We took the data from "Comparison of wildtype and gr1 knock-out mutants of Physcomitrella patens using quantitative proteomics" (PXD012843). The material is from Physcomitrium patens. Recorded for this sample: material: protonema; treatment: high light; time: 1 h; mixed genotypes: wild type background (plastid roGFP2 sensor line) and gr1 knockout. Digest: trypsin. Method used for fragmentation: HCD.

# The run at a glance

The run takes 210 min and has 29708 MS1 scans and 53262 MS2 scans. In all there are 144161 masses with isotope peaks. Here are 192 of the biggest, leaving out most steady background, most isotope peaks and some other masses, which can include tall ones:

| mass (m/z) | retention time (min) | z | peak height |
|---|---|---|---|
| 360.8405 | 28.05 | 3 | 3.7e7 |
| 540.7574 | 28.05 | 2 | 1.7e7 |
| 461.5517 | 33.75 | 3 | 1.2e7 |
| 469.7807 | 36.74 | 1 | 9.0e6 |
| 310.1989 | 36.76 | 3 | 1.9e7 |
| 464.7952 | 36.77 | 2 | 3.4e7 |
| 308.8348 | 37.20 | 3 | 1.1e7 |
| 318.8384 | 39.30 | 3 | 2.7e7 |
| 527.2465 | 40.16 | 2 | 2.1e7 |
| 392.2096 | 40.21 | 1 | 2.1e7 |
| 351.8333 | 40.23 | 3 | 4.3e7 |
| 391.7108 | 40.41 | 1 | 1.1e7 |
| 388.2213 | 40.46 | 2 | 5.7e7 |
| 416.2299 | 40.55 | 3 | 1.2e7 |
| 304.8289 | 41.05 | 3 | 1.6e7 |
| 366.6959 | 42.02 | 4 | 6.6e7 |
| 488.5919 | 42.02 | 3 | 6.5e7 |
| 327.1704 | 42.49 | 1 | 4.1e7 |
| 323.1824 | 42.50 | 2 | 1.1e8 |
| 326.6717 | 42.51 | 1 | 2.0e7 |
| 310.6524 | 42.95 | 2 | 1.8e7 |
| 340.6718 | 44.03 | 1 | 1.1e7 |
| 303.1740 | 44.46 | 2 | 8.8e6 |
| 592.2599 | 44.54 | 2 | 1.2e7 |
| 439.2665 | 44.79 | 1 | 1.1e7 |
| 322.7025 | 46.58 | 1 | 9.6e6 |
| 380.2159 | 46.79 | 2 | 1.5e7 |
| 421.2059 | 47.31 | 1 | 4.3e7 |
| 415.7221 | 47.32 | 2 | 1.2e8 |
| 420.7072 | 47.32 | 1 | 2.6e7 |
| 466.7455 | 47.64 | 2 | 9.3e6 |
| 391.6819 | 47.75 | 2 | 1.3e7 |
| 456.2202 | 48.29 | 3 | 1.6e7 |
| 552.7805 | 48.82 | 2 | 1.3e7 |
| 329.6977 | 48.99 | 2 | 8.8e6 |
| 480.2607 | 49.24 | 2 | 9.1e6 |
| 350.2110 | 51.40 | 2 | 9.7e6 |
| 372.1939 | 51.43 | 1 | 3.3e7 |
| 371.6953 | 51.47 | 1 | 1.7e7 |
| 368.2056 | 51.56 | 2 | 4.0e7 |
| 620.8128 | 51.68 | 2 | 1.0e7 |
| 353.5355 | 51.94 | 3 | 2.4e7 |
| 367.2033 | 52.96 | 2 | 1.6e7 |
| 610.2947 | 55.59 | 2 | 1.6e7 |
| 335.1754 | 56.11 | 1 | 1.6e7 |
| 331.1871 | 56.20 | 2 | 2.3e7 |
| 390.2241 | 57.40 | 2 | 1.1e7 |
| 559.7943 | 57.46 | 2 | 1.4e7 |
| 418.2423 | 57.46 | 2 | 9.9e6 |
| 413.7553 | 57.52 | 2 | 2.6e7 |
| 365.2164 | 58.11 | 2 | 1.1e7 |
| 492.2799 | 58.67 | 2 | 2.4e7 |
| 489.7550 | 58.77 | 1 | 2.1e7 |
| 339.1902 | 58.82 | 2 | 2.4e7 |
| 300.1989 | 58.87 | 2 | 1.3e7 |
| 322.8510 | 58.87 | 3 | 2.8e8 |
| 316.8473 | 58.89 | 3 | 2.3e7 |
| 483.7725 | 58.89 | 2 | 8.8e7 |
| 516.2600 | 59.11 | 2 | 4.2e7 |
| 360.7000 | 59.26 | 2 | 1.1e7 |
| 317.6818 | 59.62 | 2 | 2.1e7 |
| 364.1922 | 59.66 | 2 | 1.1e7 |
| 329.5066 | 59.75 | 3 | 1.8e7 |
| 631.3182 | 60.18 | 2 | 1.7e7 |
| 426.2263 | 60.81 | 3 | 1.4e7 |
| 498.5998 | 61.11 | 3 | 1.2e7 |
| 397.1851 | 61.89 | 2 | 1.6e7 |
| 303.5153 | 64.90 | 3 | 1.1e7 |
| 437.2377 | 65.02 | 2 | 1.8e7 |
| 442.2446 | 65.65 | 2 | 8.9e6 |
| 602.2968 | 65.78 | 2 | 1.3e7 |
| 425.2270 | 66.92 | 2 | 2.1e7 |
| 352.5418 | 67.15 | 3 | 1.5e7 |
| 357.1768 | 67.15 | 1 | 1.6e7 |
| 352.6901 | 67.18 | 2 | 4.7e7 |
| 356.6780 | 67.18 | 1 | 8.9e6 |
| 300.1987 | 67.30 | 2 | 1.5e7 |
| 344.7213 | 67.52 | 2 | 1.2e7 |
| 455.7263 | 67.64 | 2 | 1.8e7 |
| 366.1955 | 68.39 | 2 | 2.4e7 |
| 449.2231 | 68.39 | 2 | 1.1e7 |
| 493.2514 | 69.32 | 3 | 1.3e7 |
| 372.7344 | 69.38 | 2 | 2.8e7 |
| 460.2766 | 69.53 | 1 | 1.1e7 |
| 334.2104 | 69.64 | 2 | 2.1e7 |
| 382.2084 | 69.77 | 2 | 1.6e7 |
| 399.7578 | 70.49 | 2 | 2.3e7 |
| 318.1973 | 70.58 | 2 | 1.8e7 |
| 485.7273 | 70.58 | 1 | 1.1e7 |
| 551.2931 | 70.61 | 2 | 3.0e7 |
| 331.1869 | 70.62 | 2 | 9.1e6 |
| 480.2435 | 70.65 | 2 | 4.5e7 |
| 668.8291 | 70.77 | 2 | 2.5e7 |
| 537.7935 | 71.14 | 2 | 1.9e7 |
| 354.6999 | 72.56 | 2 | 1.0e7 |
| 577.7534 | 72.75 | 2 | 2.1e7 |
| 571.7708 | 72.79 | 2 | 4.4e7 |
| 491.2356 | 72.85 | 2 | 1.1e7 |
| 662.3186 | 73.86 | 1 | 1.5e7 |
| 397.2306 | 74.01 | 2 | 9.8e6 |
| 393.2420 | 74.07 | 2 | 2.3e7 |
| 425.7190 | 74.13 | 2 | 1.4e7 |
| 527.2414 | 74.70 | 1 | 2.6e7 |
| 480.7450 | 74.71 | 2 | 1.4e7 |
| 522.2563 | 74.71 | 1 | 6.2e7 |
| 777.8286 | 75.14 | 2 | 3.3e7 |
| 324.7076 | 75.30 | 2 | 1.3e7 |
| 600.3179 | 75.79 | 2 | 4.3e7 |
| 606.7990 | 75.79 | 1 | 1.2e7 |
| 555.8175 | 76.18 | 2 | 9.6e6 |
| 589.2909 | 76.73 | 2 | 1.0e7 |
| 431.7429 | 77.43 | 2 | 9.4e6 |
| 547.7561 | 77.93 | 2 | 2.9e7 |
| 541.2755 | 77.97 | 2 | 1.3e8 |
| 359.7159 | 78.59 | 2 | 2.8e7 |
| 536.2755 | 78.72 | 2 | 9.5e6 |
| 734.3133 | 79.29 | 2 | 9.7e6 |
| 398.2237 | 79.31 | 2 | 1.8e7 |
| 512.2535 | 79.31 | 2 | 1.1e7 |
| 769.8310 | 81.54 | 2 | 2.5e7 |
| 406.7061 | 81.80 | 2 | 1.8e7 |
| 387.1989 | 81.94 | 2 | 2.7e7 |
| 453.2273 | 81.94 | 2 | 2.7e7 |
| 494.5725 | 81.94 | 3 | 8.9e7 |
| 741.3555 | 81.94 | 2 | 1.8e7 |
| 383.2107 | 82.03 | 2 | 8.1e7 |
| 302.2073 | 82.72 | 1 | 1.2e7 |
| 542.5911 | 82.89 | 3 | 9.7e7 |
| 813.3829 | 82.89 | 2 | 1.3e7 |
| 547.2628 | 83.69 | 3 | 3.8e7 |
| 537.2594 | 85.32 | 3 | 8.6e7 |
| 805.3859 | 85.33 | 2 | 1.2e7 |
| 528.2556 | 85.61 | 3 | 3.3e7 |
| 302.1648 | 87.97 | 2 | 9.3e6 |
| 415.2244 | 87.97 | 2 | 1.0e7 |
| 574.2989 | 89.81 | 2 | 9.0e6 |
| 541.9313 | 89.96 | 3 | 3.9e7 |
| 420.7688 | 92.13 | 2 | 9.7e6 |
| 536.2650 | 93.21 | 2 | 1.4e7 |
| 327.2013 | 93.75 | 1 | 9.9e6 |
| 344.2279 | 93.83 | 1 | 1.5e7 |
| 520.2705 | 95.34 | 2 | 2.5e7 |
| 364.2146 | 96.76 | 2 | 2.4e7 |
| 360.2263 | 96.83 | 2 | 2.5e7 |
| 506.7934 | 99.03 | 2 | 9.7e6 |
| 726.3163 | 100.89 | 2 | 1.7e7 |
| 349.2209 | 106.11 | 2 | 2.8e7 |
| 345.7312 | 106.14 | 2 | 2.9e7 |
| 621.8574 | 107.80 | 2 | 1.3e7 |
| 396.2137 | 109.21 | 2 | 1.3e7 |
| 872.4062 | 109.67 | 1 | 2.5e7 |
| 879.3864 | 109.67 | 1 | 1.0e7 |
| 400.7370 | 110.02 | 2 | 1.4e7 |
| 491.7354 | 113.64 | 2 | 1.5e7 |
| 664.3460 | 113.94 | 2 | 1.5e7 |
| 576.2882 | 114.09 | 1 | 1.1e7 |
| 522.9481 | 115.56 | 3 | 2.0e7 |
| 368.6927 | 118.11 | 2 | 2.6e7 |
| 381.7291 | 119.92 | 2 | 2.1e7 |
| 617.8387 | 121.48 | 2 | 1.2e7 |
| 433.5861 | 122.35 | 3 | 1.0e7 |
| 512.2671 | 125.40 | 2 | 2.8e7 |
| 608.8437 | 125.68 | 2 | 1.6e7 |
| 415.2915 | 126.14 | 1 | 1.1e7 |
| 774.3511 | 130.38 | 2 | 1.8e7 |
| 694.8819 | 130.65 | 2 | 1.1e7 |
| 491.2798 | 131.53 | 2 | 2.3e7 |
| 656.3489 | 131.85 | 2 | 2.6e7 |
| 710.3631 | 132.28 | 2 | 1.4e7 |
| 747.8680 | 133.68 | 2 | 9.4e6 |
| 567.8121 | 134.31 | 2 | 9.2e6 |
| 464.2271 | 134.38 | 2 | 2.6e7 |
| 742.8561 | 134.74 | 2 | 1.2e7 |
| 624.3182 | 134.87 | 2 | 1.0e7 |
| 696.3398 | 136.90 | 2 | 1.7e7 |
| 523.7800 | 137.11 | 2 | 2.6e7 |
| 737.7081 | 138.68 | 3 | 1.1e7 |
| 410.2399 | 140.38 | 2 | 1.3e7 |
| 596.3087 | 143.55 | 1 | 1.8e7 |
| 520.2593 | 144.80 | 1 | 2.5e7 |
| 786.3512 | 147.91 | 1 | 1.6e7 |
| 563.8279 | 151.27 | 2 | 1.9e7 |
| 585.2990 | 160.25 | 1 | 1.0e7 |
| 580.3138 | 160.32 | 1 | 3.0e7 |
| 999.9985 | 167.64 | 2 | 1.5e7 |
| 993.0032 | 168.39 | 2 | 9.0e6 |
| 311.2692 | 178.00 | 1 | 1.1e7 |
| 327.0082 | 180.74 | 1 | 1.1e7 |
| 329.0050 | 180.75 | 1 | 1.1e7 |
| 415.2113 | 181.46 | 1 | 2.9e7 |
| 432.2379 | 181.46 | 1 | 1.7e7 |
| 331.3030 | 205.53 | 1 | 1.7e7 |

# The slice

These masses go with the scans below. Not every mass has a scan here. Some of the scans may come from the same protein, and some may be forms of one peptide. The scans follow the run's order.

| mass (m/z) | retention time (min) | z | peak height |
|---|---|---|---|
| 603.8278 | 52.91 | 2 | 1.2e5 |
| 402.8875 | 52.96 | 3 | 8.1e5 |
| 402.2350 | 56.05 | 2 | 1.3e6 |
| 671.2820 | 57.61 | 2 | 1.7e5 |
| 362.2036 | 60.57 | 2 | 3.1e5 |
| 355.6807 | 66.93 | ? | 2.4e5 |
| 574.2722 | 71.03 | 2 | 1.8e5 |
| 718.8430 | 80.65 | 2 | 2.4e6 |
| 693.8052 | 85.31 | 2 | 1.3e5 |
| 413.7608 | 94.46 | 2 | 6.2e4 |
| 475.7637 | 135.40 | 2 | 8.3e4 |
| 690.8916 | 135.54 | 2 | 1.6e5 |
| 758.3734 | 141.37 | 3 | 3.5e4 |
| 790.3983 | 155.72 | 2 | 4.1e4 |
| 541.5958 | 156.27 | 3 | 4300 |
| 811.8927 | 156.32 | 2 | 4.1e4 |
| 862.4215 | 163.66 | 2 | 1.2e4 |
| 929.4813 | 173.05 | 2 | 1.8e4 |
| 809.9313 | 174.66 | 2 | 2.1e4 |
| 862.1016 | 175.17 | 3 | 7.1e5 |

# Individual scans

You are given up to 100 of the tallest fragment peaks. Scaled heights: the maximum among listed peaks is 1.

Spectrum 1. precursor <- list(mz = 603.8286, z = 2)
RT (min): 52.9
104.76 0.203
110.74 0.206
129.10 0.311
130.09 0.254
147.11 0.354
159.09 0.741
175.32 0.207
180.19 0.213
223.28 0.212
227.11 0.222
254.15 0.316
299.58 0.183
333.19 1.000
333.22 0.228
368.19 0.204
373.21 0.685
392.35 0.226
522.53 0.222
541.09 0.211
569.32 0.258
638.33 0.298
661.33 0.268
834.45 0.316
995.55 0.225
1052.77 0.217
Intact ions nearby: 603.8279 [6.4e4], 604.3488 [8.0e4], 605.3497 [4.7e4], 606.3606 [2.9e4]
Peak annotations: 147.11 y1 +K, 373.21 y3 +PE, 569.32 y5 +PV, 638.33 b7, 368.19 b8 2+ +P, 834.45 b9 +V, 129.10 y1-H2O, 130.09 y1-NH3, 254.15 b3-H2O
Possible identities:
- SALGTHAPVPEK, probability 0.90
Source protein: Uncharacterized protein (LOC112281367, A9SPX3)

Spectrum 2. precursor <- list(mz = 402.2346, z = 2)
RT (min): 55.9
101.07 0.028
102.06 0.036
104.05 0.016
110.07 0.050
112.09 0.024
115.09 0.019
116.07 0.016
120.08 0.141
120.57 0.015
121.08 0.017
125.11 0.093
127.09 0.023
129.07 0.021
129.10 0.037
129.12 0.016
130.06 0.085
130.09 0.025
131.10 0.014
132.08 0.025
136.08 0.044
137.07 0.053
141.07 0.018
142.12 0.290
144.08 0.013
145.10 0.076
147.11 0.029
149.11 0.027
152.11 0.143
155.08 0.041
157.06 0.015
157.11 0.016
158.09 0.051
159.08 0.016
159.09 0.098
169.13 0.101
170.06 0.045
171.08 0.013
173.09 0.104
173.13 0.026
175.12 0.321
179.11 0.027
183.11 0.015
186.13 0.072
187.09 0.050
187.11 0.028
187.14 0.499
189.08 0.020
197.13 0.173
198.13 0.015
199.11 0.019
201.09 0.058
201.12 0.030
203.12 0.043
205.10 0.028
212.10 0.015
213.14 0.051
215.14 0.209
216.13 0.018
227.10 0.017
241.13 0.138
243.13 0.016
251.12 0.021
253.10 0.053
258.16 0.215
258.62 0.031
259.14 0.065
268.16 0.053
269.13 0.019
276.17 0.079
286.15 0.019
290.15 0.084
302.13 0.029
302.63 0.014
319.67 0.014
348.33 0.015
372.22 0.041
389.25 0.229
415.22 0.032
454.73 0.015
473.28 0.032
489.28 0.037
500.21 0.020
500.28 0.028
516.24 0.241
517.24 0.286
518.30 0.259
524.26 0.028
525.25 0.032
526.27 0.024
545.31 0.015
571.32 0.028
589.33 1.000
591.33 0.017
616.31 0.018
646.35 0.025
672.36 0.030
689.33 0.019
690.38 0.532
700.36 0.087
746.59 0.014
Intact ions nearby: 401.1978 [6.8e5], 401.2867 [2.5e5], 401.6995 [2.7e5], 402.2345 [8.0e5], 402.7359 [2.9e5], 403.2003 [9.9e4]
Peak annotations: 175.12 y1 +R, 276.17 y2 +T, 389.25 y3 +I, 518.30 y4 +E, 589.33 y5 +A, 690.38 y6 +T, 215.14 b2 +LT, 415.22 b4 +AE, 158.09 y1-NH3, 259.14 y2-NH3, 372.22 y3-NH3, 500.28 y4-H2O, 571.32 y5-H2O, 672.36 y6-H2O, 197.13 b2-H2O, 268.16 b3-H2O, 187.14 a2, 145.10 int TA-CO, 155.08 int TA-H2O, 173.09 int TA, 201.09 int AE, 243.13 int EI, 302.13 int TAE, 102.06 Imm-E, 112.09 Imm-R-NH3
Possible identities:
- LTAEITR, probability 0.99
Source protein: NAD(P)H dehydrogenase (quinone) (LOC112280527, A9S819)

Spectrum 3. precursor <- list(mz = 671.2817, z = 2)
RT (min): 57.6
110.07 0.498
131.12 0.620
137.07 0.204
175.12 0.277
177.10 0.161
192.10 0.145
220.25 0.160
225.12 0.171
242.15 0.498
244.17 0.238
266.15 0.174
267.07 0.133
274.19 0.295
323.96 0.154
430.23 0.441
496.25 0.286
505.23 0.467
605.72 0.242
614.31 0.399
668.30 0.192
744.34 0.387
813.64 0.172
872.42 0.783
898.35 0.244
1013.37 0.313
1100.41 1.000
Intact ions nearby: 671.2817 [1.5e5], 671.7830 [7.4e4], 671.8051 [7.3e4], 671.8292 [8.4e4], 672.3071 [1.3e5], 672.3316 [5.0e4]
Peak annotations: 175.12 y1 +R, 496.25 y4 +SSF, 668.30 y6 +GD, 898.35 y8 +DD, 1013.37 y9 +D, 1100.41 y10 +S, 242.15 b2 +LQ, 225.12 b2-NH3
Possible identities:
- LQSDDDGDSSFR, probability 0.99
Source protein: MGS-like domain-containing protein (LOC112289726, A0A2K1JS14)

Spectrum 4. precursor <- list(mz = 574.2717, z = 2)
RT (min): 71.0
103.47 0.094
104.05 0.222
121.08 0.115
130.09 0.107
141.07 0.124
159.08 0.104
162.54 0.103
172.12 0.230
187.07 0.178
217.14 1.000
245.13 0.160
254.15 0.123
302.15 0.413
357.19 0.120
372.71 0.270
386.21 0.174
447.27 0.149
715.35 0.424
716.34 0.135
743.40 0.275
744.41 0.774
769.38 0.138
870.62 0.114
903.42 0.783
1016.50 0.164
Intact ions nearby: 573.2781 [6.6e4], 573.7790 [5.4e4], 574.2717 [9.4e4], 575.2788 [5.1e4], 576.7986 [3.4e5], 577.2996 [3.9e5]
Peak annotations: 386.21 y3 +PNR, 715.35 y7, 903.42 y9 +GM, 1016.50 y10 +L, 245.13 b2 +ML, 302.15 b3 +G, 217.14 a2, 104.05 Imm-M
Possible identities:
- MLGMGSGQPNR, probability 0.99
Source protein: MGS-like domain-containing protein (LOC112289726, A0A2K1JS14)

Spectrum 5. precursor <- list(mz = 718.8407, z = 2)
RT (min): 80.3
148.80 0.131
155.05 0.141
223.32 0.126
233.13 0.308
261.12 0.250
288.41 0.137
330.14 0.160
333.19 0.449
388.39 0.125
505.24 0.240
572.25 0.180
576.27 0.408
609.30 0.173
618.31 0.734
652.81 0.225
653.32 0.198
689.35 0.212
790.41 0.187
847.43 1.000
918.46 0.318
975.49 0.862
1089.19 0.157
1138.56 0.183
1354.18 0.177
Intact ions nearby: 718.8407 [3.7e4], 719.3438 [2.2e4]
Peak annotations: 333.19 y3 +GTR, 505.24 y5 +GD, 576.27 y6 +A, 689.35 y7 +L, 790.41 y8 +T, 847.43 y9 +G, 918.46 y10 +A, 975.49 y11 +G, 1138.56 y12 +Y, 618.31 y13 2+ +P, 609.30 y13-H2O 2+, 652.81 y14-H2O 2+, 572.25 b7-H2O, 233.13 int PY-CO, 261.12 int PY
Possible identities:
- GGSPYGAGTLAGDGTR, probability 0.99
Source protein: NAD(P)H dehydrogenase (quinone) (LOC112280527, A9S819)

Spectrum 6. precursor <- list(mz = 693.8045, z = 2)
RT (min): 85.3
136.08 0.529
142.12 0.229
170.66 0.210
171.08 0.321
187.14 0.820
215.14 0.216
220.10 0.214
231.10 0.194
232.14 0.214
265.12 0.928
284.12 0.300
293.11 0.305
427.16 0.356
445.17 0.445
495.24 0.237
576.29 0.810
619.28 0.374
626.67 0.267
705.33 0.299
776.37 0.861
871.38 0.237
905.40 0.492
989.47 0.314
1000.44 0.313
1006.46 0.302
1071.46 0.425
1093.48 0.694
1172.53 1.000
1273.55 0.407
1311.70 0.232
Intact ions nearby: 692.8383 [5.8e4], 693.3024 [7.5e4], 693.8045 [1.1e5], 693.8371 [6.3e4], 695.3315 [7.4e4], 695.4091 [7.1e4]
Peak annotations: 232.14 y2 +GR, 576.29 y5 +GTW, 705.33 y6 +E, 776.37 y7 +A, 905.40 y8 +E, 1006.46 y9 +T, 1093.48 y10 +S, 293.11 b2 +EY, 265.12 a2, 231.10 int TE, 136.08 Imm-Y
Possible identities:
- EYSTEAEGTWGR picked at isotope +1, probability 0.99
Source protein: EF-hand domain-containing protein (LOC112278942, A0A2K1L344)

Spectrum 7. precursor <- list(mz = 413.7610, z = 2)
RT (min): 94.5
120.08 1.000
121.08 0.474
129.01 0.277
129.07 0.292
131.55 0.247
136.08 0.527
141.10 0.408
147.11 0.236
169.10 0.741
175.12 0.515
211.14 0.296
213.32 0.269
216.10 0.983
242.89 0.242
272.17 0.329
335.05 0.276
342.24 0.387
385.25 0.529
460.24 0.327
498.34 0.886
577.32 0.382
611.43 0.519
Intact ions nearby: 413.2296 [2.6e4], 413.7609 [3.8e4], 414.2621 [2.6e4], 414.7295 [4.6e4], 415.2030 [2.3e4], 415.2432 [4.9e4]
Peak annotations: 175.12 y1 +R, 272.17 y2 +P, 385.25 y3 +L, 498.34 y4 +L, 611.43 y5 +I, 216.10 b2 +TN
Possible identities:
- TNILLPR, probability 0.99
Source protein: TraB family protein (LOC112293366, A0A2K1J7M5)

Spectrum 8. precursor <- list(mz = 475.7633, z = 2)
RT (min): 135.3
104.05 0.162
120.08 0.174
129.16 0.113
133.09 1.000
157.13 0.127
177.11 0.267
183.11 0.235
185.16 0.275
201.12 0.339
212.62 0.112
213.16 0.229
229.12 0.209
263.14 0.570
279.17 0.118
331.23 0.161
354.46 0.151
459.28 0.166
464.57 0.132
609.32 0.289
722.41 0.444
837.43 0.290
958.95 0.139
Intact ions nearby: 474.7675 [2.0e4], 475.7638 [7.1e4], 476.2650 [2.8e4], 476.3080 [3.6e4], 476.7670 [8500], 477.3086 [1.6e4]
Peak annotations: 331.23 y3 +AIK, 609.32 y5 +YD, 722.41 y6 +I, 837.43 y7 +D, 229.12 b2 +LD, 201.12 a2
Possible identities:
- LDIYDAIK, probability 0.99
Source protein: EF-hand domain-containing protein (LOC112278942, A0A2K1L344)

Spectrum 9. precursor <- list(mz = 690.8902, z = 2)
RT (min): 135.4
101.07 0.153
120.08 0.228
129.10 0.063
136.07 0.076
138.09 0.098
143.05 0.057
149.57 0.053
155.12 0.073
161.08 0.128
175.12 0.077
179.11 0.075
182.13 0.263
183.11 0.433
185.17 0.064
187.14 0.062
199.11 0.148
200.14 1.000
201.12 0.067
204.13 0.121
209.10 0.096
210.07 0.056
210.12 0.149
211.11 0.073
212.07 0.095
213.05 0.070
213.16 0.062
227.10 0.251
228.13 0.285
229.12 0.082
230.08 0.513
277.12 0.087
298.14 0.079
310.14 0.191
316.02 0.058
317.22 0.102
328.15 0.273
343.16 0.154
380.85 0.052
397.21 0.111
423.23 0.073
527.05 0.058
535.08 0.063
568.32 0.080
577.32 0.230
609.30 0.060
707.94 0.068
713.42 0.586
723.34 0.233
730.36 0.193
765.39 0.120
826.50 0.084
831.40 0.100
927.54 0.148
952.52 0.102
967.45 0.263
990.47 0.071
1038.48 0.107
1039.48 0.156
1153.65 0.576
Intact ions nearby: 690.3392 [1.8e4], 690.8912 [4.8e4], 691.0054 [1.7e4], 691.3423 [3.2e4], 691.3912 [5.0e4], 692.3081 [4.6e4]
Peak annotations: 204.13 y2 +GK, 317.22 y3 +L, 713.42 y7, 826.50 y8 +L, 927.54 y9 +T, 1153.65 y11 +PE, 577.32 y11 2+, 228.13 b2 +QV, 129.10 y1-H2O, 568.32 y11-H2O 2+, 210.12 b2-H2O, 211.11 b2-NH3, 101.07 a1, 200.14 a2, 298.14 int PAE, 310.14 int PET-H2O, 328.15 int PET, 397.21 int PAEV
Possible identities:
- QVPETLPAEVLGK, probability 0.99
Source protein: NAD(P)H dehydrogenase (quinone) (LOC112280527, A9S819)

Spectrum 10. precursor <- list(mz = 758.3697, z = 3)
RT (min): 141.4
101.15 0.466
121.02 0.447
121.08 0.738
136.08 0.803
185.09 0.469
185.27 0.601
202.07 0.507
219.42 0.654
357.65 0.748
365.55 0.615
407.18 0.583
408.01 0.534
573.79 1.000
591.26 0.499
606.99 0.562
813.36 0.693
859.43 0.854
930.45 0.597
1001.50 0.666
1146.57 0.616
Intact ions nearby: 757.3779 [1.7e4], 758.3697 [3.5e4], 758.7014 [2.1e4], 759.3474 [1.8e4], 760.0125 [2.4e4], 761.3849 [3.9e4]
Peak annotations: 1146.57 y10, 573.79 y10 2+, 357.65 b6 2+, 813.36 b7 +V, 407.18 b7 2+, 136.08 Imm-Y
Possible identities:
- NHTDVM[Oxidation]VVVDPDDYPEVLAK picked at isotope +1, probability 0.60
- other, probability 0.40
Source protein: a variant or close relative of MGS-like domain-containing protein (LOC112289726, A0A2K1JS14), if the peptide is right

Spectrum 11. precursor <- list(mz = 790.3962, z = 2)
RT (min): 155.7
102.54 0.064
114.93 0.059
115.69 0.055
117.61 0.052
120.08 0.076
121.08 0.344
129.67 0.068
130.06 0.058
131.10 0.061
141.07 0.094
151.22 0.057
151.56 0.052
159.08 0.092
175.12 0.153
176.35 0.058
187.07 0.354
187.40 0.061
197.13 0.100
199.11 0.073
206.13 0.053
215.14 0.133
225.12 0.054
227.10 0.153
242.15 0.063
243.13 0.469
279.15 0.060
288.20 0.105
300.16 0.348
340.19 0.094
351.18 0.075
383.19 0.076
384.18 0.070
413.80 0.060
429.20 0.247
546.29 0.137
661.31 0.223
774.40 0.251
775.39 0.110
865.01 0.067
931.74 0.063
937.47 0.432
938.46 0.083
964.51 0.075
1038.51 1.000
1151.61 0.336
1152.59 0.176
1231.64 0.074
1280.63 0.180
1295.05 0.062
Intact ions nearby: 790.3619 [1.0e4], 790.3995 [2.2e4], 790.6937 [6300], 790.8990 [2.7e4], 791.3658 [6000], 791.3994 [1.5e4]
Peak annotations: 175.12 y1 +R, 288.20 y2 +L, 546.29 y4 +EE, 661.31 y5 +D, 774.40 y6 +L, 937.47 y7 +Y, 1038.51 y8 +T, 1151.61 y9 +I, 1280.63 y10 +E, 187.07 b2 +GE, 300.16 b3 +L, 429.20 b4 +E, 159.08 a2, 197.13 int IT-H2O, 215.14 int IT, 225.12 int EL-H2O, 243.13 int EL
Possible identities:
- GELEITYLDEELR, probability 0.99
Source protein: Plastid lipid-associated protein/fibrillin conserved domain-containing protein (LOC112276023, A0A2K1IJI4)

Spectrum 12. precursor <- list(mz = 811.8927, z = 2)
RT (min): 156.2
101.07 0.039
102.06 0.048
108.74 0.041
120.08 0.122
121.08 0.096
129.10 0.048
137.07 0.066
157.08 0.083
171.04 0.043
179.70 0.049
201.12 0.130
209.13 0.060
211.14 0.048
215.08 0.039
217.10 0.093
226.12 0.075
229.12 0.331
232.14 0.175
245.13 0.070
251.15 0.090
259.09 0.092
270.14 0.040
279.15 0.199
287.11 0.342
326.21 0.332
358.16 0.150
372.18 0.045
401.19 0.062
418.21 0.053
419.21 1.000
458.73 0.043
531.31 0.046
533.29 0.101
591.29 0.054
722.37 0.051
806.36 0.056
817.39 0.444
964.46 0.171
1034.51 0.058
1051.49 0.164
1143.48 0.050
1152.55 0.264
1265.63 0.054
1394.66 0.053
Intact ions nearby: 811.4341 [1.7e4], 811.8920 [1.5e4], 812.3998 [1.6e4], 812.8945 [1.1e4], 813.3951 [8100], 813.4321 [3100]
Peak annotations: 232.14 y2 +GR, 591.29 y5 +MLD, 817.39 y7 +PE, 964.46 y8 +F, 1051.49 y9 +S, 1152.55 y10 +T, 1265.63 y11 +L, 1394.66 y12 +E, 229.12 b2 +VE, 358.16 b3 +E, 201.12 a2, 372.18 int EEL, 102.06 Imm-E, 120.08 Imm-F
Possible identities:
- VEELTSFPEMLDGR, probability 0.99
Source protein: MGS-like domain-containing protein (LOC112289726, A0A2K1JS14)

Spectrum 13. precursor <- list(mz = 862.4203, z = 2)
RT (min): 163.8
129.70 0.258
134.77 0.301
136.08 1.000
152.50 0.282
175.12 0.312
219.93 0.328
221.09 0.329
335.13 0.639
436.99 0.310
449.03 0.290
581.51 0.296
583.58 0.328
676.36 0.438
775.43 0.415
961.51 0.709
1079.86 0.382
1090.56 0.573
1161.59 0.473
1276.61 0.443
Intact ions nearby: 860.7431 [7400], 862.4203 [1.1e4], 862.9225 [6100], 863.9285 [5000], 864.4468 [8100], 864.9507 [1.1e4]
Peak annotations: 175.12 y1 +R, 676.36 y6, 775.43 y7 +V, 961.51 y8 +W, 1090.56 y9 +E, 1161.59 y10 +A, 1276.61 y11 +D, 221.09 b2 +YG, 335.13 b3 +N, 136.08 Imm-Y
Possible identities:
- YGNLDAEWVSDIVSR, probability 0.99
Source protein: Uncharacterized protein (LOC112284835, A0A2K1KBF4)

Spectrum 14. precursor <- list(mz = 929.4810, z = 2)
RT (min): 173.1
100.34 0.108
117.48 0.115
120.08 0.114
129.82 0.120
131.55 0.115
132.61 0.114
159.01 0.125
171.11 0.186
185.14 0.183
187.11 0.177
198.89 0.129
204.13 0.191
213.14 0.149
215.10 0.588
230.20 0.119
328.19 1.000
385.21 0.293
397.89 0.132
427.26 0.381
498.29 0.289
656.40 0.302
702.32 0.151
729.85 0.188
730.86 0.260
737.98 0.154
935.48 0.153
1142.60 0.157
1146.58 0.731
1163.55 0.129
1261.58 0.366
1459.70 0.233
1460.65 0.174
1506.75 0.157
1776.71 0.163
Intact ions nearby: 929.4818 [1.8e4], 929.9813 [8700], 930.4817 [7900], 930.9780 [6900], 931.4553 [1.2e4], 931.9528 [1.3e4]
Peak annotations: 204.13 y2 +GK, 656.40 y6, 1146.58 y10, 1261.58 y11 +D, 215.10 b2 +DV, 328.19 b3 +I, 427.26 b4 +V, 498.29 b5 +A, 187.11 a2, 171.11 int VA, 385.21 int VAVD
Possible identities:
- DVIVAVDPDDYPEILGK, probability 0.99
Source protein: MGS-like domain-containing protein (LOC112289726, A0A2K1JS14)

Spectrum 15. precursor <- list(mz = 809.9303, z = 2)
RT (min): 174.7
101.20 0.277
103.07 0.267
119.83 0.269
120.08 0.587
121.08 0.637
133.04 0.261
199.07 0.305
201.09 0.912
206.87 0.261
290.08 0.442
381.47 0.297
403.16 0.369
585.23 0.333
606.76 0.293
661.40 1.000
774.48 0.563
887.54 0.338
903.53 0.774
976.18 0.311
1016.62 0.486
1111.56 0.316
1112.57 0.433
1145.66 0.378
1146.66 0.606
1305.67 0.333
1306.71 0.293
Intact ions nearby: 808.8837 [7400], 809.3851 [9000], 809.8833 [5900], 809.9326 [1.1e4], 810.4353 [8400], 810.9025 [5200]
Peak annotations: 661.40 y5, 774.48 y6 +L, 903.53 y7 +E, 1016.62 y8 +L, 1145.66 y9 +E, 1305.67 y10 +C[Carbamidomethyl], 201.09 b2 +EA, 585.23 b5-H2O, 290.08 int C[Carbamidomethyl]E, 403.16 int LC[Carbamidomethyl]E, 133.04 Imm-C(cam)
Possible identities:
- EALC[Carbamidomethyl]ELELPYILR, probability 0.99
Source protein: GST N-terminal domain-containing protein (LOC112285284, A0A2K1K7H1)

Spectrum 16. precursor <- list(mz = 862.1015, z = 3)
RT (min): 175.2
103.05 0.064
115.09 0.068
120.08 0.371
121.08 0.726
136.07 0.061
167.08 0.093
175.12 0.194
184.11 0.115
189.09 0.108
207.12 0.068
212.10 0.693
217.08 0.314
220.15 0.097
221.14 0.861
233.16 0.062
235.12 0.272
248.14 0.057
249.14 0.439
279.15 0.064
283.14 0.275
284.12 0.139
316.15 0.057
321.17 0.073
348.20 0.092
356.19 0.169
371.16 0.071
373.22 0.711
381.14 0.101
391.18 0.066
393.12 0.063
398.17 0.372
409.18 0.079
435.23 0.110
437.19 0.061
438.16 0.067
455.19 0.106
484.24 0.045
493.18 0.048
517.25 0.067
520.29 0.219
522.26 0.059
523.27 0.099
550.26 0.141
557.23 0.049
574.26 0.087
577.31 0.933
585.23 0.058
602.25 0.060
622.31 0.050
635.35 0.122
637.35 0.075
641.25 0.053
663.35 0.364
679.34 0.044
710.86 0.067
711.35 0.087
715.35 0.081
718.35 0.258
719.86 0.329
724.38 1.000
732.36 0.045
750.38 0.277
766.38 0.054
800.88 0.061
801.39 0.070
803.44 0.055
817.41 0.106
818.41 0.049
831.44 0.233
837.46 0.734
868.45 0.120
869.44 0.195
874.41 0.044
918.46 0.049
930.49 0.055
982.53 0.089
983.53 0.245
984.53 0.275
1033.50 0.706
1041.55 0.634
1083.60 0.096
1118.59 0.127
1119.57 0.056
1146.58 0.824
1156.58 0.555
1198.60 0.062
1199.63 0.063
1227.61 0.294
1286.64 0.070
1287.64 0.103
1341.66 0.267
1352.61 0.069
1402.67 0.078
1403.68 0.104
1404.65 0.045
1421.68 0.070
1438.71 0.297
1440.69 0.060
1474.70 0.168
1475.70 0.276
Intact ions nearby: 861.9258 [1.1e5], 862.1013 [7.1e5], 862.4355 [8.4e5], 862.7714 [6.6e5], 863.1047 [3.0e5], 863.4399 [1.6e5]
Peak annotations: 175.12 y1 +R, 373.22 y3 +PT, 520.29 y4 +F, 577.31 y5 +G, 724.38 y6 +F, 837.46 y7 +L, 984.53 y8 +F, 1041.55 y9 +G, 1156.58 y10 +D, 1227.61 y11 +A, 1341.66 y12 +N, 1438.71 y13 +P, 719.86 y13 2+, 869.44 y16 2+ +ADL, 217.08 b2 +SE, 316.15 b3 +V, 550.26 b5 +PH, 663.35 b6 +I, 750.38 b7 +S, 918.46 b9 +PA, 1033.50 b10 +D, 517.25 b10 2+, 1146.58 b11 +L, 622.31 b12 2+ +P, 679.34 b13 2+ +N, 800.88 b16 2+ +ADG, 874.41 b17 2+ +F, 356.19 y3-NH3, 1421.68 y13-NH3, 710.86 y13-H2O 2+, 711.35 y13-NH3 2+, 732.36 b7-H2O, 189.09 a2, 522.26 a5, 635.35 a6, 1118.59 a11, 184.11 int PN-CO, 207.12 int PH-CO, 212.10 int PN, 235.12 int PH, 283.14 int PNA, 348.20 int PHI, 371.16 int SPAD, 398.17 int PNAD, 435.23 int PHIS, 455.19 int PNADG, 602.25 int PNADGF, 120.08 Imm-F, 801.39 b16 2+ isotope
Possible identities:
- SEVPHISPADLPNADGFLFGFPTR, probability 0.99
Source protein: a variant or close relative of NAD(P)H dehydrogenase (quinone) (LOC112280527, A9S819)

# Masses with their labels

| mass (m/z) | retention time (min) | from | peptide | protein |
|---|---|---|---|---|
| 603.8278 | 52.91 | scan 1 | SALGTHAPVPEK | Uncharacterized protein (A9SPX3) |
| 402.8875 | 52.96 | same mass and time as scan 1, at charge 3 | SALGTHAPVPEK | Uncharacterized protein (A9SPX3) |
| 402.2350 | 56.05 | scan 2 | LTAEITR | NAD(P)H dehydrogenase (quinone) (A9S819) |
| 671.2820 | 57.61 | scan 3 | LQSDDDGDSSFR | MGS-like domain-containing protein (A0A2K1JS14) |
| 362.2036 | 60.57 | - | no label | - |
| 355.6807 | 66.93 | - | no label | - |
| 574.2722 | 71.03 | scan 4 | MLGMGSGQPNR | MGS-like domain-containing protein (A0A2K1JS14) |
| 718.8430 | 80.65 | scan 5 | GGSPYGAGTLAGDGTR | NAD(P)H dehydrogenase (quinone) (A9S819) |
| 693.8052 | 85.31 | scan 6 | EYSTEAEGTWGR picked at isotope +1 | EF-hand domain-containing protein (A0A2K1L344) |
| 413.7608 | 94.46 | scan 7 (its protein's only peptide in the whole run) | TNILLPR | TraB family protein (A0A2K1J7M5) (rests on one peptide) |
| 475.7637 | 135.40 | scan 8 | LDIYDAIK | EF-hand domain-containing protein (A0A2K1L344) |
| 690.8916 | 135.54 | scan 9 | QVPETLPAEVLGK | NAD(P)H dehydrogenase (quinone) (A9S819) |
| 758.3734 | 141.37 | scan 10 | NHTDVM[Oxidation]VVVDPDDYPEVLAK picked at isotope +1 (uncertain) | a variant or close relative of MGS-like domain-containing protein (A0A2K1JS14), if the peptide is right |
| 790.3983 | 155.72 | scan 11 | GELEITYLDEELR | Plastid lipid-associated protein/fibrillin conserved domain-containing protein (A0A2K1IJI4) |
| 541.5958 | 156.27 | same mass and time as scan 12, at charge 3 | VEELTSFPEMLDGR | MGS-like domain-containing protein (A0A2K1JS14) |
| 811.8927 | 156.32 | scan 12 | VEELTSFPEMLDGR | MGS-like domain-containing protein (A0A2K1JS14) |
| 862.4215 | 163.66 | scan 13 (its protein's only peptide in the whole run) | YGNLDAEWVSDIVSR | Uncharacterized protein (A0A2K1KBF4) (rests on one peptide) |
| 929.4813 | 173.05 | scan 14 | DVIVAVDPDDYPEILGK | MGS-like domain-containing protein (A0A2K1JS14) |
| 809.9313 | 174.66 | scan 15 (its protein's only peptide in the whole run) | EALC[Carbamidomethyl]ELELPYILR | GST N-terminal domain-containing protein (A0A2K1K7H1) (rests on one peptide) |
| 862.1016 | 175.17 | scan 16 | SEVPHISPADLPNADGFLFGFPTR | a variant or close relative of NAD(P)H dehydrogenase (quinone) (A9S819) |

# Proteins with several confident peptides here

- Scans 2, 5, 9 and 16: 4 peptides of NAD(P)H dehydrogenase (quinone) (LOC112280527, A9S819) or of its close relatives.
- Scans 3, 4, 12 and 14: 4 peptides of MGS-like domain-containing protein (LOC112289726, A0A2K1JS14). These scans cover residues 144-157, 235-263 and 540-550 of its 628 residues. Scan 10 may belong here too.
- Scans 6 and 8: 2 peptides of EF-hand domain-containing protein (LOC112278942, A0A2K1L344). These scans cover residues 517-524 and 829-840 of its 857 residues.